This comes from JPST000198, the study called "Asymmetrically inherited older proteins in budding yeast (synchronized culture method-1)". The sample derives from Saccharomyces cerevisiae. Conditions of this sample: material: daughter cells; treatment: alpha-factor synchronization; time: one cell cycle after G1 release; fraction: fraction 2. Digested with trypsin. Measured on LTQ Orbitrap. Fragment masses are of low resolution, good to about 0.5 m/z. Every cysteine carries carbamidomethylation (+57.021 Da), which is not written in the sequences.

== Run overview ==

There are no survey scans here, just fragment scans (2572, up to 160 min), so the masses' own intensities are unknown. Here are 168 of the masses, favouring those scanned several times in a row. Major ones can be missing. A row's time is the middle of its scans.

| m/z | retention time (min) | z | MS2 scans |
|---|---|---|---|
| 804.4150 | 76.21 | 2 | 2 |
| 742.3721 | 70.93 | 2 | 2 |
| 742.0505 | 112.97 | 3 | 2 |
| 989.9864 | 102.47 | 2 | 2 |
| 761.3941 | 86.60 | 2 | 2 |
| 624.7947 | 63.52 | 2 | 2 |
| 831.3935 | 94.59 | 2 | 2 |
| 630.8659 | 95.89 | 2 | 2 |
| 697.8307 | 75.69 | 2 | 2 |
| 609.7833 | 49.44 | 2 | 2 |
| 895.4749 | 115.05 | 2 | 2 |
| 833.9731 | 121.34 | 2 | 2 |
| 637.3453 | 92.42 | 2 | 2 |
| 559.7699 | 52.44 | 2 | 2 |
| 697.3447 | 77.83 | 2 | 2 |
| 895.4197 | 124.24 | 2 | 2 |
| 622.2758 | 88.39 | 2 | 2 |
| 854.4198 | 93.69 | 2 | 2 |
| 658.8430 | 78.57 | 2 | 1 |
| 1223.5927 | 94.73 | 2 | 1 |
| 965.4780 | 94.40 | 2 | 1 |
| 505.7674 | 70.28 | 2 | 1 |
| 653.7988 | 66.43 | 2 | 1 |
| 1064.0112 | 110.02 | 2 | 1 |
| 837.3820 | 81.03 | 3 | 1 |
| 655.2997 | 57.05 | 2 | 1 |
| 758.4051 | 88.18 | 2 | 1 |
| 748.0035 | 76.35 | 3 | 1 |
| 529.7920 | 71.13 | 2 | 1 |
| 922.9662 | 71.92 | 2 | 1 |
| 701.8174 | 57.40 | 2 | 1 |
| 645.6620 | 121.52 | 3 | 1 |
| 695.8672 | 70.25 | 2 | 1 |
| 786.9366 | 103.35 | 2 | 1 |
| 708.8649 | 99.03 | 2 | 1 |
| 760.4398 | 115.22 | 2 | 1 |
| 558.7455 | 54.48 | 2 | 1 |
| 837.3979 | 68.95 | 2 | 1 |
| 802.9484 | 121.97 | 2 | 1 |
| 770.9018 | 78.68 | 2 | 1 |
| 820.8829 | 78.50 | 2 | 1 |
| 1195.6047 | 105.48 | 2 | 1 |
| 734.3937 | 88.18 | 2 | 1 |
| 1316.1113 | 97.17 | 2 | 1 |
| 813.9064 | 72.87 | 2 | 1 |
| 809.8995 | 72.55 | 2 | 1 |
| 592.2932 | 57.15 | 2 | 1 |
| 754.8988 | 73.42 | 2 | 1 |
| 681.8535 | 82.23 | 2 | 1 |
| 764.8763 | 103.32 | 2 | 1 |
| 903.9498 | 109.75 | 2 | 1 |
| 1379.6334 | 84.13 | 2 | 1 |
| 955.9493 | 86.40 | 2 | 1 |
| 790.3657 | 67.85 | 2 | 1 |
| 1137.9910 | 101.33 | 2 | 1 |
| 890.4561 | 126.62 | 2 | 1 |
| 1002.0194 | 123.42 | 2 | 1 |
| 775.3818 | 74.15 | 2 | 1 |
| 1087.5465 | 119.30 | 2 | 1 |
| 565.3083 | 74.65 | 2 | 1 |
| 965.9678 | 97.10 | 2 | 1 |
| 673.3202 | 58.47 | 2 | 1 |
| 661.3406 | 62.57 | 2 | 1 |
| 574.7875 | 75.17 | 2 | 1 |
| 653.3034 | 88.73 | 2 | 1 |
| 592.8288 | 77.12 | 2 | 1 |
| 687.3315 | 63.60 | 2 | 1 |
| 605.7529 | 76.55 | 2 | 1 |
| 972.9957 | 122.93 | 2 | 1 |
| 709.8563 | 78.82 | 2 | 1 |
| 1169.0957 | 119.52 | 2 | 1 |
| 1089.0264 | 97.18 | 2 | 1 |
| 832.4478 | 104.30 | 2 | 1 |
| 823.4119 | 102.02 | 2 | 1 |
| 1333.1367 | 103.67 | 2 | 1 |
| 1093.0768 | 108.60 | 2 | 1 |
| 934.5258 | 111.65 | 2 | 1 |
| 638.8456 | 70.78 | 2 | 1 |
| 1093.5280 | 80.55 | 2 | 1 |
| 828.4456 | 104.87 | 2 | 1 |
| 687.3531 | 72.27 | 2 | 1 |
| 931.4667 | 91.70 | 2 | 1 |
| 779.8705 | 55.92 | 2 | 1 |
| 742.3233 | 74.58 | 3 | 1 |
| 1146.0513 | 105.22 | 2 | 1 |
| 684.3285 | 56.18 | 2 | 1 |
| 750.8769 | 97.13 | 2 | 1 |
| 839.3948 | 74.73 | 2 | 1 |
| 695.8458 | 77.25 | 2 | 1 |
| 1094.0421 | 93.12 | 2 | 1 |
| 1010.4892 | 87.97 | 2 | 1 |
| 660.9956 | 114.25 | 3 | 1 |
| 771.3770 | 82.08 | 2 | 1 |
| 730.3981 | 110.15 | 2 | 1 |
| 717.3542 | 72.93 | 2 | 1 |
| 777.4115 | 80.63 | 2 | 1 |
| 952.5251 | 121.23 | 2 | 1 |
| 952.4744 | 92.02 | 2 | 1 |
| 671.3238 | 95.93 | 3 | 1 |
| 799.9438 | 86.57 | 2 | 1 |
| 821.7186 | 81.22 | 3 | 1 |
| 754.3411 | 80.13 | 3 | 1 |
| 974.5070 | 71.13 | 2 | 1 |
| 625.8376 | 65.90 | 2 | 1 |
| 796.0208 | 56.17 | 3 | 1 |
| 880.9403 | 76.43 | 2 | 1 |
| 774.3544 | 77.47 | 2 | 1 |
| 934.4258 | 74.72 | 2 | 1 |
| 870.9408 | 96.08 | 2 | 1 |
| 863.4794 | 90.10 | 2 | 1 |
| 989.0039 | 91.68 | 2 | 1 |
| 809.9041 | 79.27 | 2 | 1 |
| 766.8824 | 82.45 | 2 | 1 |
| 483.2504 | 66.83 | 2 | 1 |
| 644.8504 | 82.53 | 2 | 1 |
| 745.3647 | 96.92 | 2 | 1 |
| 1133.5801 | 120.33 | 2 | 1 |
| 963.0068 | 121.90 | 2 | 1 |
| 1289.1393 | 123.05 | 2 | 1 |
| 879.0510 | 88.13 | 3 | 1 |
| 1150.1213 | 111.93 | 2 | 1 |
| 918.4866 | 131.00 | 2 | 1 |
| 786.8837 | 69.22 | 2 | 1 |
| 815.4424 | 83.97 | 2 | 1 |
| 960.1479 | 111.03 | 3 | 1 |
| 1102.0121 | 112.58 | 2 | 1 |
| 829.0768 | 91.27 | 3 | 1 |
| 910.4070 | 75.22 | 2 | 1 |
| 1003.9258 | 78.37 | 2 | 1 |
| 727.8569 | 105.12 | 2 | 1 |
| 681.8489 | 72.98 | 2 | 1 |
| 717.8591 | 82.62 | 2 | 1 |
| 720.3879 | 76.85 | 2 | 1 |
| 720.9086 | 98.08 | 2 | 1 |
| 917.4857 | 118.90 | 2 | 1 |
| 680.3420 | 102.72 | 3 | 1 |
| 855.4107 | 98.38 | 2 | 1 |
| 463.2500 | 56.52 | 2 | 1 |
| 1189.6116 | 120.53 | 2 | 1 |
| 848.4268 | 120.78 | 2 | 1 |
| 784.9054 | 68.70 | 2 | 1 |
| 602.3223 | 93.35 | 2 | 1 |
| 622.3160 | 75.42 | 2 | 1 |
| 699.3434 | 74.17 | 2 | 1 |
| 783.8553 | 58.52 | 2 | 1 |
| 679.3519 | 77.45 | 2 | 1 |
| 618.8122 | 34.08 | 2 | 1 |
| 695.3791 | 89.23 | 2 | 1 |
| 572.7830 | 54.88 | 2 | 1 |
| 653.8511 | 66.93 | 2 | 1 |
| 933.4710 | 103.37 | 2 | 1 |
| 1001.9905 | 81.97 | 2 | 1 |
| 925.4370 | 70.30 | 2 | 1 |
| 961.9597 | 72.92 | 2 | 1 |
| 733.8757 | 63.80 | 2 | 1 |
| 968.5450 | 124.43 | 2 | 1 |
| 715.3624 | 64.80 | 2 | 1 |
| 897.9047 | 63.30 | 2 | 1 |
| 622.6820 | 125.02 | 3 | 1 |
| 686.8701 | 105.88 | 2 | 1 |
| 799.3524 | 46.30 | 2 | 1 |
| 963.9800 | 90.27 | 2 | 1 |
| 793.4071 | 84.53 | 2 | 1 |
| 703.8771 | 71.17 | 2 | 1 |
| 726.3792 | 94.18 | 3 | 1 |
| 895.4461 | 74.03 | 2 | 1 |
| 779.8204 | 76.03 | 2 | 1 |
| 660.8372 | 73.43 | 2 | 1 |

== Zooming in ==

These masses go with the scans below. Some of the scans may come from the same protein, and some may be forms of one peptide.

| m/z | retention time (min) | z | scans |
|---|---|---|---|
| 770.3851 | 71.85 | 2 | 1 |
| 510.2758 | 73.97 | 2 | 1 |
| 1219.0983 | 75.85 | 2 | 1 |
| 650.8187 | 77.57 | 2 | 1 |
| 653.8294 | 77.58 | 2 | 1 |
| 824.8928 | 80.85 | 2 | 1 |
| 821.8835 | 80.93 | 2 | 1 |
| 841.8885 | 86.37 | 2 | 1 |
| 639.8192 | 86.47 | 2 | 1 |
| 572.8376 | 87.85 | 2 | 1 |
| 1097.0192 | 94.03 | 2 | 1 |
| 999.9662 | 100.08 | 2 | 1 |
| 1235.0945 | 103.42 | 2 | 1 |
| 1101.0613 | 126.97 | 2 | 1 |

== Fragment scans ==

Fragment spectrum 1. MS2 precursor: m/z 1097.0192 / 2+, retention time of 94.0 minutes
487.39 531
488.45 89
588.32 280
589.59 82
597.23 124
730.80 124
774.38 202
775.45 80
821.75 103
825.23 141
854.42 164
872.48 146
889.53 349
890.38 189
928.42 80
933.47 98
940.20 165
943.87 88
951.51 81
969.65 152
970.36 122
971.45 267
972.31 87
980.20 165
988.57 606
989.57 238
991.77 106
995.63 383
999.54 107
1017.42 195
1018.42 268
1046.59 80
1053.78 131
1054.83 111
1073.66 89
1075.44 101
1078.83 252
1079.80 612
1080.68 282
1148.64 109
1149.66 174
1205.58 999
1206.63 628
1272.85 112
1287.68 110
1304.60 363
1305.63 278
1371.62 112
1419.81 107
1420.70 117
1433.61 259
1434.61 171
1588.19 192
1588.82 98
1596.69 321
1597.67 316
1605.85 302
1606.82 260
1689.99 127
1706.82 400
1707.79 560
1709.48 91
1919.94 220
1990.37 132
Ranking:
1. GQIGQIYEVGMQDWTPDAGK	99%
What each peak is: 487.39 y5, 588.32 y6, 774.38 y7, 1017.42 y9, 1205.58 y11, 1304.60 y12, 1433.61 y13, 1596.69 y14, 597.23 b6, 988.57 b9, 1419.81 b13, 1605.85 b14, 1706.82 b15, 999.54 y9-H2O, 995.63 y18-H2O(2+), 872.48 b8-NH3, 971.45 b9-NH3, 1287.68 b12-NH3, 1588.82 b14-NH3, 889.53 b8 or y8, 1148.64 y10 or a11, 488.45 y5 M+1, 775.45 y7 M+1, 972.31 b9-NH3 M+1, 989.57 b9 M+1, 1206.63 y11 M+1, 1305.63 y12 M+1, 1420.70 b13 M+1, 1434.61 y13 M+1, 1597.67 y14 M+1, 1606.82 b14 M+1

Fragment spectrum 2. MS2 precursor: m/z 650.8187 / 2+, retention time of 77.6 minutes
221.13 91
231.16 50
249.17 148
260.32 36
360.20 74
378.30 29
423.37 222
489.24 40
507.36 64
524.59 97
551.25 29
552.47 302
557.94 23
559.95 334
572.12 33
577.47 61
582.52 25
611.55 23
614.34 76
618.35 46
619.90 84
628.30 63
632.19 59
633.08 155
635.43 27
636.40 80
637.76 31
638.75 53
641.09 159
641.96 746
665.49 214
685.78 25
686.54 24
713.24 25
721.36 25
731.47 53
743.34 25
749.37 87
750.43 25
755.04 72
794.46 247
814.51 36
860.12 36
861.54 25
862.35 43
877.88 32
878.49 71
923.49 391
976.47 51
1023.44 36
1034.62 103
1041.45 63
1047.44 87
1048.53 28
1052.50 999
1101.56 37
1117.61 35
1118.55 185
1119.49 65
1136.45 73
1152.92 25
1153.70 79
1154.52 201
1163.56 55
Ranking:
1. FTEEEIEYLK	99%
What each peak is: 260.32 y2, 423.37 y3, 552.47 y4, 665.49 y5, 794.46 y6, 923.49 y7, 1052.50 y8, 1153.70 y9, 577.47 y9(2+), 249.17 b2, 378.30 b3, 507.36 b4, 636.40 b5, 749.37 b6, 878.49 b7, 1041.45 b8, 1154.52 b9, 1034.62 y8-H2O, 231.16 b2-H2O, 360.20 b3-H2O, 489.24 b4-H2O, 618.35 b5-H2O, 731.47 b6-H2O, 1023.44 b8-H2O, 221.13 a2, 721.36 a6, 641.96 p-H2O(2+), 750.43 b6 M+1

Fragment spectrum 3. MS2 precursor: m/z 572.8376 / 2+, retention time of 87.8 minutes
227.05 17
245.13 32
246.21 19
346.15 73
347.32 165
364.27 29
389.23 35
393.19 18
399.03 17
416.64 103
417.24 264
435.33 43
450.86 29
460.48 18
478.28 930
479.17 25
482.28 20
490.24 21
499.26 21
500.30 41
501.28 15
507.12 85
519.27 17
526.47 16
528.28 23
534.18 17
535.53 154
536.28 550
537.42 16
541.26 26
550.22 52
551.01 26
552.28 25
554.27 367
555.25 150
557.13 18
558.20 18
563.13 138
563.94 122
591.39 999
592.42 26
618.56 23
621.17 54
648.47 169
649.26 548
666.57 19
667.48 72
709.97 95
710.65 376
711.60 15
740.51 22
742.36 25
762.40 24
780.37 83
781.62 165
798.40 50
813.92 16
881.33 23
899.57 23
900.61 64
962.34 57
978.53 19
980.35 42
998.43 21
Ranking:
1. TFVSTLLVHK	35%
2. none of these	65%
What each peak is: 710.65 y6, 435.33 b4, 536.28 b5, 649.26 b6, 762.40 b7, 998.43 b9, 478.28 y4-H2O, 780.37 y7-NH3, 417.24 b4-H2O, 537.42 b5 M+1, 711.60 y6 M+1

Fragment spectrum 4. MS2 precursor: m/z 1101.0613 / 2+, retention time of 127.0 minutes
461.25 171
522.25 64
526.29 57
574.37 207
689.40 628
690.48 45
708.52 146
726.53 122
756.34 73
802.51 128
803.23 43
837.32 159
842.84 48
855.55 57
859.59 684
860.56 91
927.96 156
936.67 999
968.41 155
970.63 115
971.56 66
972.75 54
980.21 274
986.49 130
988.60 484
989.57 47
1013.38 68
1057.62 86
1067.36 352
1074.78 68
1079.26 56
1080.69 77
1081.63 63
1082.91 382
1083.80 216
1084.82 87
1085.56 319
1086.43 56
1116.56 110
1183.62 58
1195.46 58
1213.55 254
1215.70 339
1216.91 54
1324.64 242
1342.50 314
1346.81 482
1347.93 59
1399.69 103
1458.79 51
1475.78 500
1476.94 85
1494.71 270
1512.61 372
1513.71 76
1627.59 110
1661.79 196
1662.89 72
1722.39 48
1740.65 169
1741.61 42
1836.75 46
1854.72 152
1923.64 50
Ranking:
1. ELSPLWEMVQEGIDLNSIK	99%
What each peak is: 461.25 y4, 574.37 y5, 689.40 y6, 802.51 y7, 859.59 y8, 988.60 y9, 1116.56 y10, 1215.70 y11, 1346.81 y12, 1475.78 y13, 1661.79 y14, 936.67 y16(2+), 980.21 y17(2+), 726.53 b6, 855.55 b7, 986.49 b8, 1085.56 b9, 1213.55 b10, 1342.50 b11, 1399.69 b12, 1512.61 b13, 970.63 y9-H2O, 1458.79 y13-NH3, 522.25 b5-H2O, 708.52 b6-H2O, 837.32 b7-H2O, 968.41 b8-H2O, 1195.46 b10-H2O, 1324.64 b11-H2O, 1494.71 b13-H2O, 1836.75 b16-H2O, 1057.62 a9, 690.48 y6 M+1, 860.56 y8 M+1, 989.57 y9 M+1, 1086.43 b9 M+1, 1347.93 y12 M+1, 1476.94 y13 M+1, 1513.71 b13 M+1, 1662.89 y14 M+1

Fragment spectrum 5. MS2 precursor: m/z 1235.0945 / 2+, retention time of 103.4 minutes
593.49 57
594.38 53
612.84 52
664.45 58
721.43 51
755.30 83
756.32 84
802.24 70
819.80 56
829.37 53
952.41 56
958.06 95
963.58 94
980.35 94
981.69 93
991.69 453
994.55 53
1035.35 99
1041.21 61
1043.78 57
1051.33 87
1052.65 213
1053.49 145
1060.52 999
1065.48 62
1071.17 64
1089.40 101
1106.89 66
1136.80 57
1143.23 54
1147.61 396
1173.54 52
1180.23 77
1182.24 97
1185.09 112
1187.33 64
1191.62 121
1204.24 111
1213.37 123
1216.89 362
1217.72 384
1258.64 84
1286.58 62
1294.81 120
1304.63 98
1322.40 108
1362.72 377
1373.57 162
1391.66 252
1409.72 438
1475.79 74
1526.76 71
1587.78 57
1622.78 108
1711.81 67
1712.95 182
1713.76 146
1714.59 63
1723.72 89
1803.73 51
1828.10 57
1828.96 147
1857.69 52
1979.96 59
Ranking:
1. SVSDELDTFLSQSPPTFQQQSK	90%
What each peak is: 963.58 y8, 1060.52 y9, 1147.61 y10, 1362.72 y12, 1475.79 y13, 1622.78 y14, 1041.21 y18(2+), 1191.62 y21(2+), 994.55 b9, 1409.72 b13, 1979.96 b18, 1258.64 y11-NH3, 829.37 b8-H2O, 1304.63 b12-H2O, 1391.66 b13-H2O, 1089.40 b10-H2O or y19-H2O(2+)

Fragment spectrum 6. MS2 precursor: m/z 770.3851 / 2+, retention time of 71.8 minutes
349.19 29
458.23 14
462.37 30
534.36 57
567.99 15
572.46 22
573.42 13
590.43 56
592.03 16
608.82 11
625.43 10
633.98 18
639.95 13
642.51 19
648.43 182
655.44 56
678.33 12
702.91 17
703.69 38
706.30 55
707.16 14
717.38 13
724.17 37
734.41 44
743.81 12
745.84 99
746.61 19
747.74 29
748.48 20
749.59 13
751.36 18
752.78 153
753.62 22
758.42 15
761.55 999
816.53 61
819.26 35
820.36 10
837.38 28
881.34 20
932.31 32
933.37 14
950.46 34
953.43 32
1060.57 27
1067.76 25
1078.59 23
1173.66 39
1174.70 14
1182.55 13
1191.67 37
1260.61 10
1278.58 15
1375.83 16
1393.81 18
Ranking:
1. EDLDNHLIQISDK	99%
What each peak is: 349.19 y3, 462.37 y4, 590.43 y5, 816.53 y7, 953.43 y8, 1067.76 y9, 534.36 y9(2+), 648.43 y11(2+), 724.17 b6, 837.38 b7, 950.46 b8, 1078.59 b9, 1191.67 b10, 572.46 y5-H2O, 706.30 b6-H2O, 819.26 b7-H2O, 932.31 b8-H2O, 1060.57 b9-H2O, 1173.66 b10-H2O, 761.55 p-H2O(2+), 707.16 b6-H2O M+1, 933.37 b8-H2O M+1

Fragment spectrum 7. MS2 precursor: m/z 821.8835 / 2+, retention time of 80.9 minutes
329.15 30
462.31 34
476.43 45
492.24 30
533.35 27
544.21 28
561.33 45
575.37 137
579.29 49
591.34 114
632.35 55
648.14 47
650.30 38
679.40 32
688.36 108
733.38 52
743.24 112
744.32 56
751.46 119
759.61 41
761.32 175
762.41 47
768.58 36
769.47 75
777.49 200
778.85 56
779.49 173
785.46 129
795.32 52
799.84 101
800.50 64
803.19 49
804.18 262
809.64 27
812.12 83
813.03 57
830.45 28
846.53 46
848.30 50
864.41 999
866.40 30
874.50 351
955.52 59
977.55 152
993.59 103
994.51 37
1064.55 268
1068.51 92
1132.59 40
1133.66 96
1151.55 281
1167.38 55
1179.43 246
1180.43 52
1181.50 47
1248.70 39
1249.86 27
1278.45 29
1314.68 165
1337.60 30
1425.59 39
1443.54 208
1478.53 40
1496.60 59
Ranking:
1. AQEYSSISWDDTLK	99%
What each peak is: 476.43 y4, 591.34 y5, 777.49 y6, 864.41 y7, 977.55 y8, 1064.55 y9, 1151.55 y10, 1314.68 y11, 1443.54 y12, 329.15 b3, 492.24 b4, 579.29 b5, 779.49 b7, 866.40 b8, 1496.60 b13, 846.53 y7-H2O, 1133.66 y10-H2O, 561.33 b5-H2O, 761.32 b7-H2O, 751.46 a7

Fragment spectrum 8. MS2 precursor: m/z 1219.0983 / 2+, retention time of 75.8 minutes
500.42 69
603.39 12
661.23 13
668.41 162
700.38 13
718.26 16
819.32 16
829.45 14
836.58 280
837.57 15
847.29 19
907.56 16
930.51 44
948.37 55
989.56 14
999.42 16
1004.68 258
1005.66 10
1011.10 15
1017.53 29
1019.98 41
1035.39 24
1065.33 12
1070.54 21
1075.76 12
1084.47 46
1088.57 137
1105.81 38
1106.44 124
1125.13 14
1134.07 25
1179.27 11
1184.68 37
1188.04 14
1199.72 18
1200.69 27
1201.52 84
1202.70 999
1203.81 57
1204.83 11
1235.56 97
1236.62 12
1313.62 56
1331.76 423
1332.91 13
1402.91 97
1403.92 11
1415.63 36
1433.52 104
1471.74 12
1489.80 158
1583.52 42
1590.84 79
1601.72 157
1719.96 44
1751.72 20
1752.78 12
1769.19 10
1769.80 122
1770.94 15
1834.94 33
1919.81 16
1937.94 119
Ranking:
1. AVVEGFDETSAEPTPAPAPAPVER	99%
What each peak is: 500.42 y4, 668.41 y6, 836.58 y8, 907.56 y9, 1004.68 y10, 1105.81 y11, 1202.70 y12, 1331.76 y13, 1402.91 y14, 1489.80 y15, 1590.84 y16, 1719.96 y17, 1834.94 y18, 1019.98 y20(2+), 1084.47 y21(2+), 1134.07 y22(2+), 948.37 b9, 1035.39 b10, 1106.44 b11, 1235.56 b12, 1433.52 b14, 1601.72 b16, 1769.80 b18, 1937.94 b20, 1184.68 y12-H2O, 1313.62 y13-H2O, 930.51 b9-H2O, 1017.53 b10-H2O, 1415.63 b14-H2O, 1088.57 b11-H2O or y11-NH3, 837.57 y8 M+1, 1005.66 y10 M+1, 1203.81 y12 M+1, 1236.62 b12 M+1, 1332.91 y13 M+1, 1403.92 y14 M+1, 1770.94 b18 M+1

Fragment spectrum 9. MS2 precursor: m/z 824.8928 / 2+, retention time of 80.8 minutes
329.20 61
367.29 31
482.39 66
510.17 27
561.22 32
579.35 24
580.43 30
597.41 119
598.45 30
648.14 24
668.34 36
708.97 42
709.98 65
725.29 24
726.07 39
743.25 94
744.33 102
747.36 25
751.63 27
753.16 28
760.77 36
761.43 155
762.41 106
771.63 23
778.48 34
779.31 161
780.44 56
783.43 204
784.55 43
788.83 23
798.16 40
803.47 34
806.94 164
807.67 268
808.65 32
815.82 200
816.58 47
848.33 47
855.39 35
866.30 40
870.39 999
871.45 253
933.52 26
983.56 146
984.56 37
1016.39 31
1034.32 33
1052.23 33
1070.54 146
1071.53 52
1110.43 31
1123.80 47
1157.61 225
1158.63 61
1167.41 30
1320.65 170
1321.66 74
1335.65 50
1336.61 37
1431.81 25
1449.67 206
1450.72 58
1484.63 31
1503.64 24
Relative to scan 7, this peptide measures about 6.02 Da heavier. The peaks in common include scan 7's b3, b7 and b8. Moved by the same mass: scan 7's y4 to 482.39, y5 to 597.41, y6 to 783.43, y7 to 870.39, y8 to 983.56.
Ranking:
1. AQEYSSISWDDTLK(+6)	99%
What each peak is: 367.29 y3, 482.39 y4, 597.41 y5, 783.43 y6, 870.39 y7, 983.56 y8, 1070.54 y9, 1157.61 y10, 1320.65 y11, 1449.67 y12, 329.20 b3, 779.31 b7, 866.30 b8, 1167.41 b10, 561.22 b5-H2O, 761.43 b7-H2O, 848.33 b8-H2O, 815.82 p-H2O(2+), 598.45 y5 M+1, 780.44 b7 M+1, 784.55 y6 M+1, 871.45 y7 M+1, 984.56 y8 M+1, 1071.53 y9 M+1, 1158.63 y10 M+1, 1321.66 y11 M+1, 1450.72 y12 M+1

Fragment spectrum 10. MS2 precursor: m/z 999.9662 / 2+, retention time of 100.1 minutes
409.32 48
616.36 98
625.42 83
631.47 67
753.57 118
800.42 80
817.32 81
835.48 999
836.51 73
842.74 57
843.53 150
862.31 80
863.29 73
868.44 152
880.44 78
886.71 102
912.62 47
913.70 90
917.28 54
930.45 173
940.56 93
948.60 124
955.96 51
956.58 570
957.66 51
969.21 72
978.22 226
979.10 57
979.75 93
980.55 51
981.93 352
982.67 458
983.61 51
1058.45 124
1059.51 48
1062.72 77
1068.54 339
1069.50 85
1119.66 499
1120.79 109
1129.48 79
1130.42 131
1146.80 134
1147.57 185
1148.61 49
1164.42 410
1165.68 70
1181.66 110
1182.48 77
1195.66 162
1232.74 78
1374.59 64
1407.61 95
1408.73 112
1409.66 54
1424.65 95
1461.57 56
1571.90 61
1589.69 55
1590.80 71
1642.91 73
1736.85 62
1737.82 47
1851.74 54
Ranking:
1. TDENCFIGNIPLSEFSR	99%
What each peak is: 409.32 y3, 625.42 y5, 835.48 y7, 948.60 y8, 1062.72 y9, 1119.66 y10, 1232.74 y11, 880.44 b7, 1164.42 b10, 1374.59 b12, 1461.57 b13, 1590.80 b14, 930.45 y8-H2O, 940.56 y16-H2O(2+), 862.31 b7-H2O, 1147.57 b10-NH3, 836.51 y7 M+1, 1120.79 y10 M+1, 1148.61 b10-NH3 M+1

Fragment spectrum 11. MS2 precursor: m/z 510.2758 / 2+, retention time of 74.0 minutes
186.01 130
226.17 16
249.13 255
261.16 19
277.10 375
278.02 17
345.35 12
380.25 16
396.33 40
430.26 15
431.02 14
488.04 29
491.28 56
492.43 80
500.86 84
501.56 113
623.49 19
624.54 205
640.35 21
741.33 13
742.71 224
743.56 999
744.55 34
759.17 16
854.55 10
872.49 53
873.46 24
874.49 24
Ranking: no confident match

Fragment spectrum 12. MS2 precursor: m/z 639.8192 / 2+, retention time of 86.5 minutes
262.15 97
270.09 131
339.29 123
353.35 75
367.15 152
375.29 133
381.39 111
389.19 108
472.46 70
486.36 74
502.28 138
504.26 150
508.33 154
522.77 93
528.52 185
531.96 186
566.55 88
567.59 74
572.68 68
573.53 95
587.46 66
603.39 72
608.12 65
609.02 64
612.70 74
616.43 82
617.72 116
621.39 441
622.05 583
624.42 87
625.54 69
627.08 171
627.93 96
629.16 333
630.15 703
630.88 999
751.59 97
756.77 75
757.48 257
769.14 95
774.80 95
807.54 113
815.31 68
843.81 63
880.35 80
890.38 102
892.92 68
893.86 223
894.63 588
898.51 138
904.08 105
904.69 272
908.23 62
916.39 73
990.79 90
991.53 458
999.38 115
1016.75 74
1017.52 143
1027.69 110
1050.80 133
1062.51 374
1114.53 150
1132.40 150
Ranking:
1. DTASFQTFLDK(+6)	99%
What each peak is: 381.39 y3, 528.52 y4, 629.16 y5, 757.48 y6, 904.69 y7, 991.53 y8, 1062.51 y9, 531.96 y9(2+), 375.29 b4, 751.59 b7, 898.51 b8, 270.09 b3-H2O, 504.26 b5-H2O, 880.35 b8-H2O, 630.88 p-H2O(2+)

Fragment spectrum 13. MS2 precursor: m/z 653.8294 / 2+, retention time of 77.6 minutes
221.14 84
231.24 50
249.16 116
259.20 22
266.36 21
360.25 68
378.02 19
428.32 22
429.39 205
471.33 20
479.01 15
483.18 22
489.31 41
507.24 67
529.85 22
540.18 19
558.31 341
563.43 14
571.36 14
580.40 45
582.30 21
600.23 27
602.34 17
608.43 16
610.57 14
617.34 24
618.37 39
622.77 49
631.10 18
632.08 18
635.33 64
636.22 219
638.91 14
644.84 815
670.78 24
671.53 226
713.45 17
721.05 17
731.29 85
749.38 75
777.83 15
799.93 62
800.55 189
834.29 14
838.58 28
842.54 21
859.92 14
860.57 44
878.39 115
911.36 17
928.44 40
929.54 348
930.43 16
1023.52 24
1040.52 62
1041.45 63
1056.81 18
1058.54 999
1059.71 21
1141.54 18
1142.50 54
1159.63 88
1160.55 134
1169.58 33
Against scan 2, the neutral mass is about 6.02 Da heavier. The peaks in common include that scan's b2, b4, b5, b6, b7 and b8. Moved by the same mass: scan 2's y2 to 266.36, y3 to 429.39, y4 to 558.31, y5 to 671.53, y6 to 800.55.
Ranking:
1. FTEEEIEYLK(+6)	99%
What each peak is: 266.36 y2, 429.39 y3, 558.31 y4, 671.53 y5, 800.55 y6, 929.54 y7, 1058.54 y8, 529.85 y8(2+), 1159.63 y9, 580.40 y9(2+), 249.16 b2, 507.24 b4, 636.22 b5, 749.38 b6, 878.39 b7, 1041.45 b8, 1040.52 y8-H2O, 1142.50 y9-NH3, 231.24 b2-H2O, 360.25 b3-H2O, 489.31 b4-H2O, 618.37 b5-H2O, 731.29 b6-H2O, 1023.52 b8-H2O, 221.14 a2, 644.84 p-H2O(2+), 930.43 y7 M+1, 1059.71 y8 M+1

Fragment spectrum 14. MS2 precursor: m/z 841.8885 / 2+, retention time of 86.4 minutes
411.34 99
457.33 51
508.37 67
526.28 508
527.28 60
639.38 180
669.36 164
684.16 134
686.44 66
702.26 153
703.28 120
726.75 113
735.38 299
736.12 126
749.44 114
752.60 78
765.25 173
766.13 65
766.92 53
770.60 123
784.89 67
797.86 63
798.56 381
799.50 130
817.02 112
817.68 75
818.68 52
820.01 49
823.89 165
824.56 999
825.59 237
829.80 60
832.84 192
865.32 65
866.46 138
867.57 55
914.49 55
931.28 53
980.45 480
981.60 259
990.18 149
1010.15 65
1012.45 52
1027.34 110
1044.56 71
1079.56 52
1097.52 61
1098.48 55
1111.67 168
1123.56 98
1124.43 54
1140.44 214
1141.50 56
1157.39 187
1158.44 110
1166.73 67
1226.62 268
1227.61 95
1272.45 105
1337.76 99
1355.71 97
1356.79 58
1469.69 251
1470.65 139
Ranking:
1. NVNEDMNNLIDTYK	99%
What each peak is: 411.34 y3, 526.28 y4, 639.38 y5, 752.60 y6, 866.46 y7, 980.45 y8, 1111.67 y9, 1226.62 y10, 1355.71 y11, 1469.69 y12, 784.89 y13(2+), 457.33 b4, 703.28 b6, 931.28 b8, 1044.56 b9, 1272.45 b11, 508.37 y4-H2O, 669.36 y11-H2O(2+), 914.49 b8-NH3, 1140.44 b10-NH3, 735.38 y6-NH3 or y12(2+), 832.84 p-H2O(2+), 527.28 y4 M+1, 867.57 y7 M+1, 981.60 y8 M+1, 1141.50 b10-NH3 M+1, 1227.61 y10 M+1, 1356.79 y11 M+1, 1470.65 y12 M+1

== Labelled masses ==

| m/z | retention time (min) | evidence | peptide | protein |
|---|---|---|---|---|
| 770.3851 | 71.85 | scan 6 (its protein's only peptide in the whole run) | EDLDNHLIQISDK | GCN20 (rests on one peptide) |
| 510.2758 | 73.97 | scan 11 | no label | - |
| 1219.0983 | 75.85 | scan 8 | AVVEGFDETSAEPTPAPAPAPVER | FUN30 |
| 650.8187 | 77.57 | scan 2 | FTEEEIEYLK | NPT1 |
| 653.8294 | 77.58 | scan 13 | FTEEEIEYLK(+6) | NPT1 |
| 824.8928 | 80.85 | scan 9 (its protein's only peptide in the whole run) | AQEYSSISWDDTLK(+6) | AIP1 (rests on one peptide) |
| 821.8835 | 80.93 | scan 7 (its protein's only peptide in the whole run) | AQEYSSISWDDTLK | AIP1 (rests on one peptide) |
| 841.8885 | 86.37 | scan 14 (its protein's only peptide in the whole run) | NVNEDMNNLIDTYK | MAD1 (rests on one peptide) |
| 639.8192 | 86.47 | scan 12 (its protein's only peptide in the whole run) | DTASFQTFLDK(+6) | UTP10 (rests on one peptide) |
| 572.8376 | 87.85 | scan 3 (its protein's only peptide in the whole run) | TFVSTLLVHK (only a guess) | BIO4, if the peptide is right (rests on one peptide) |
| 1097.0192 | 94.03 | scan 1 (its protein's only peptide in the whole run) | GQIGQIYEVGMQDWTPDAGK | TAE1 (rests on one peptide) |
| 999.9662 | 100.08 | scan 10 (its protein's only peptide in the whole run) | TDENCFIGNIPLSEFSR | PEP1 (rests on one peptide) |
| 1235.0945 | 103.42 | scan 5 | SVSDELDTFLSQSPPTFQQQSK | SNF1 |
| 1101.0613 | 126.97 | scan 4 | ELSPLWEMVQEGIDLNSIK | NFS1 |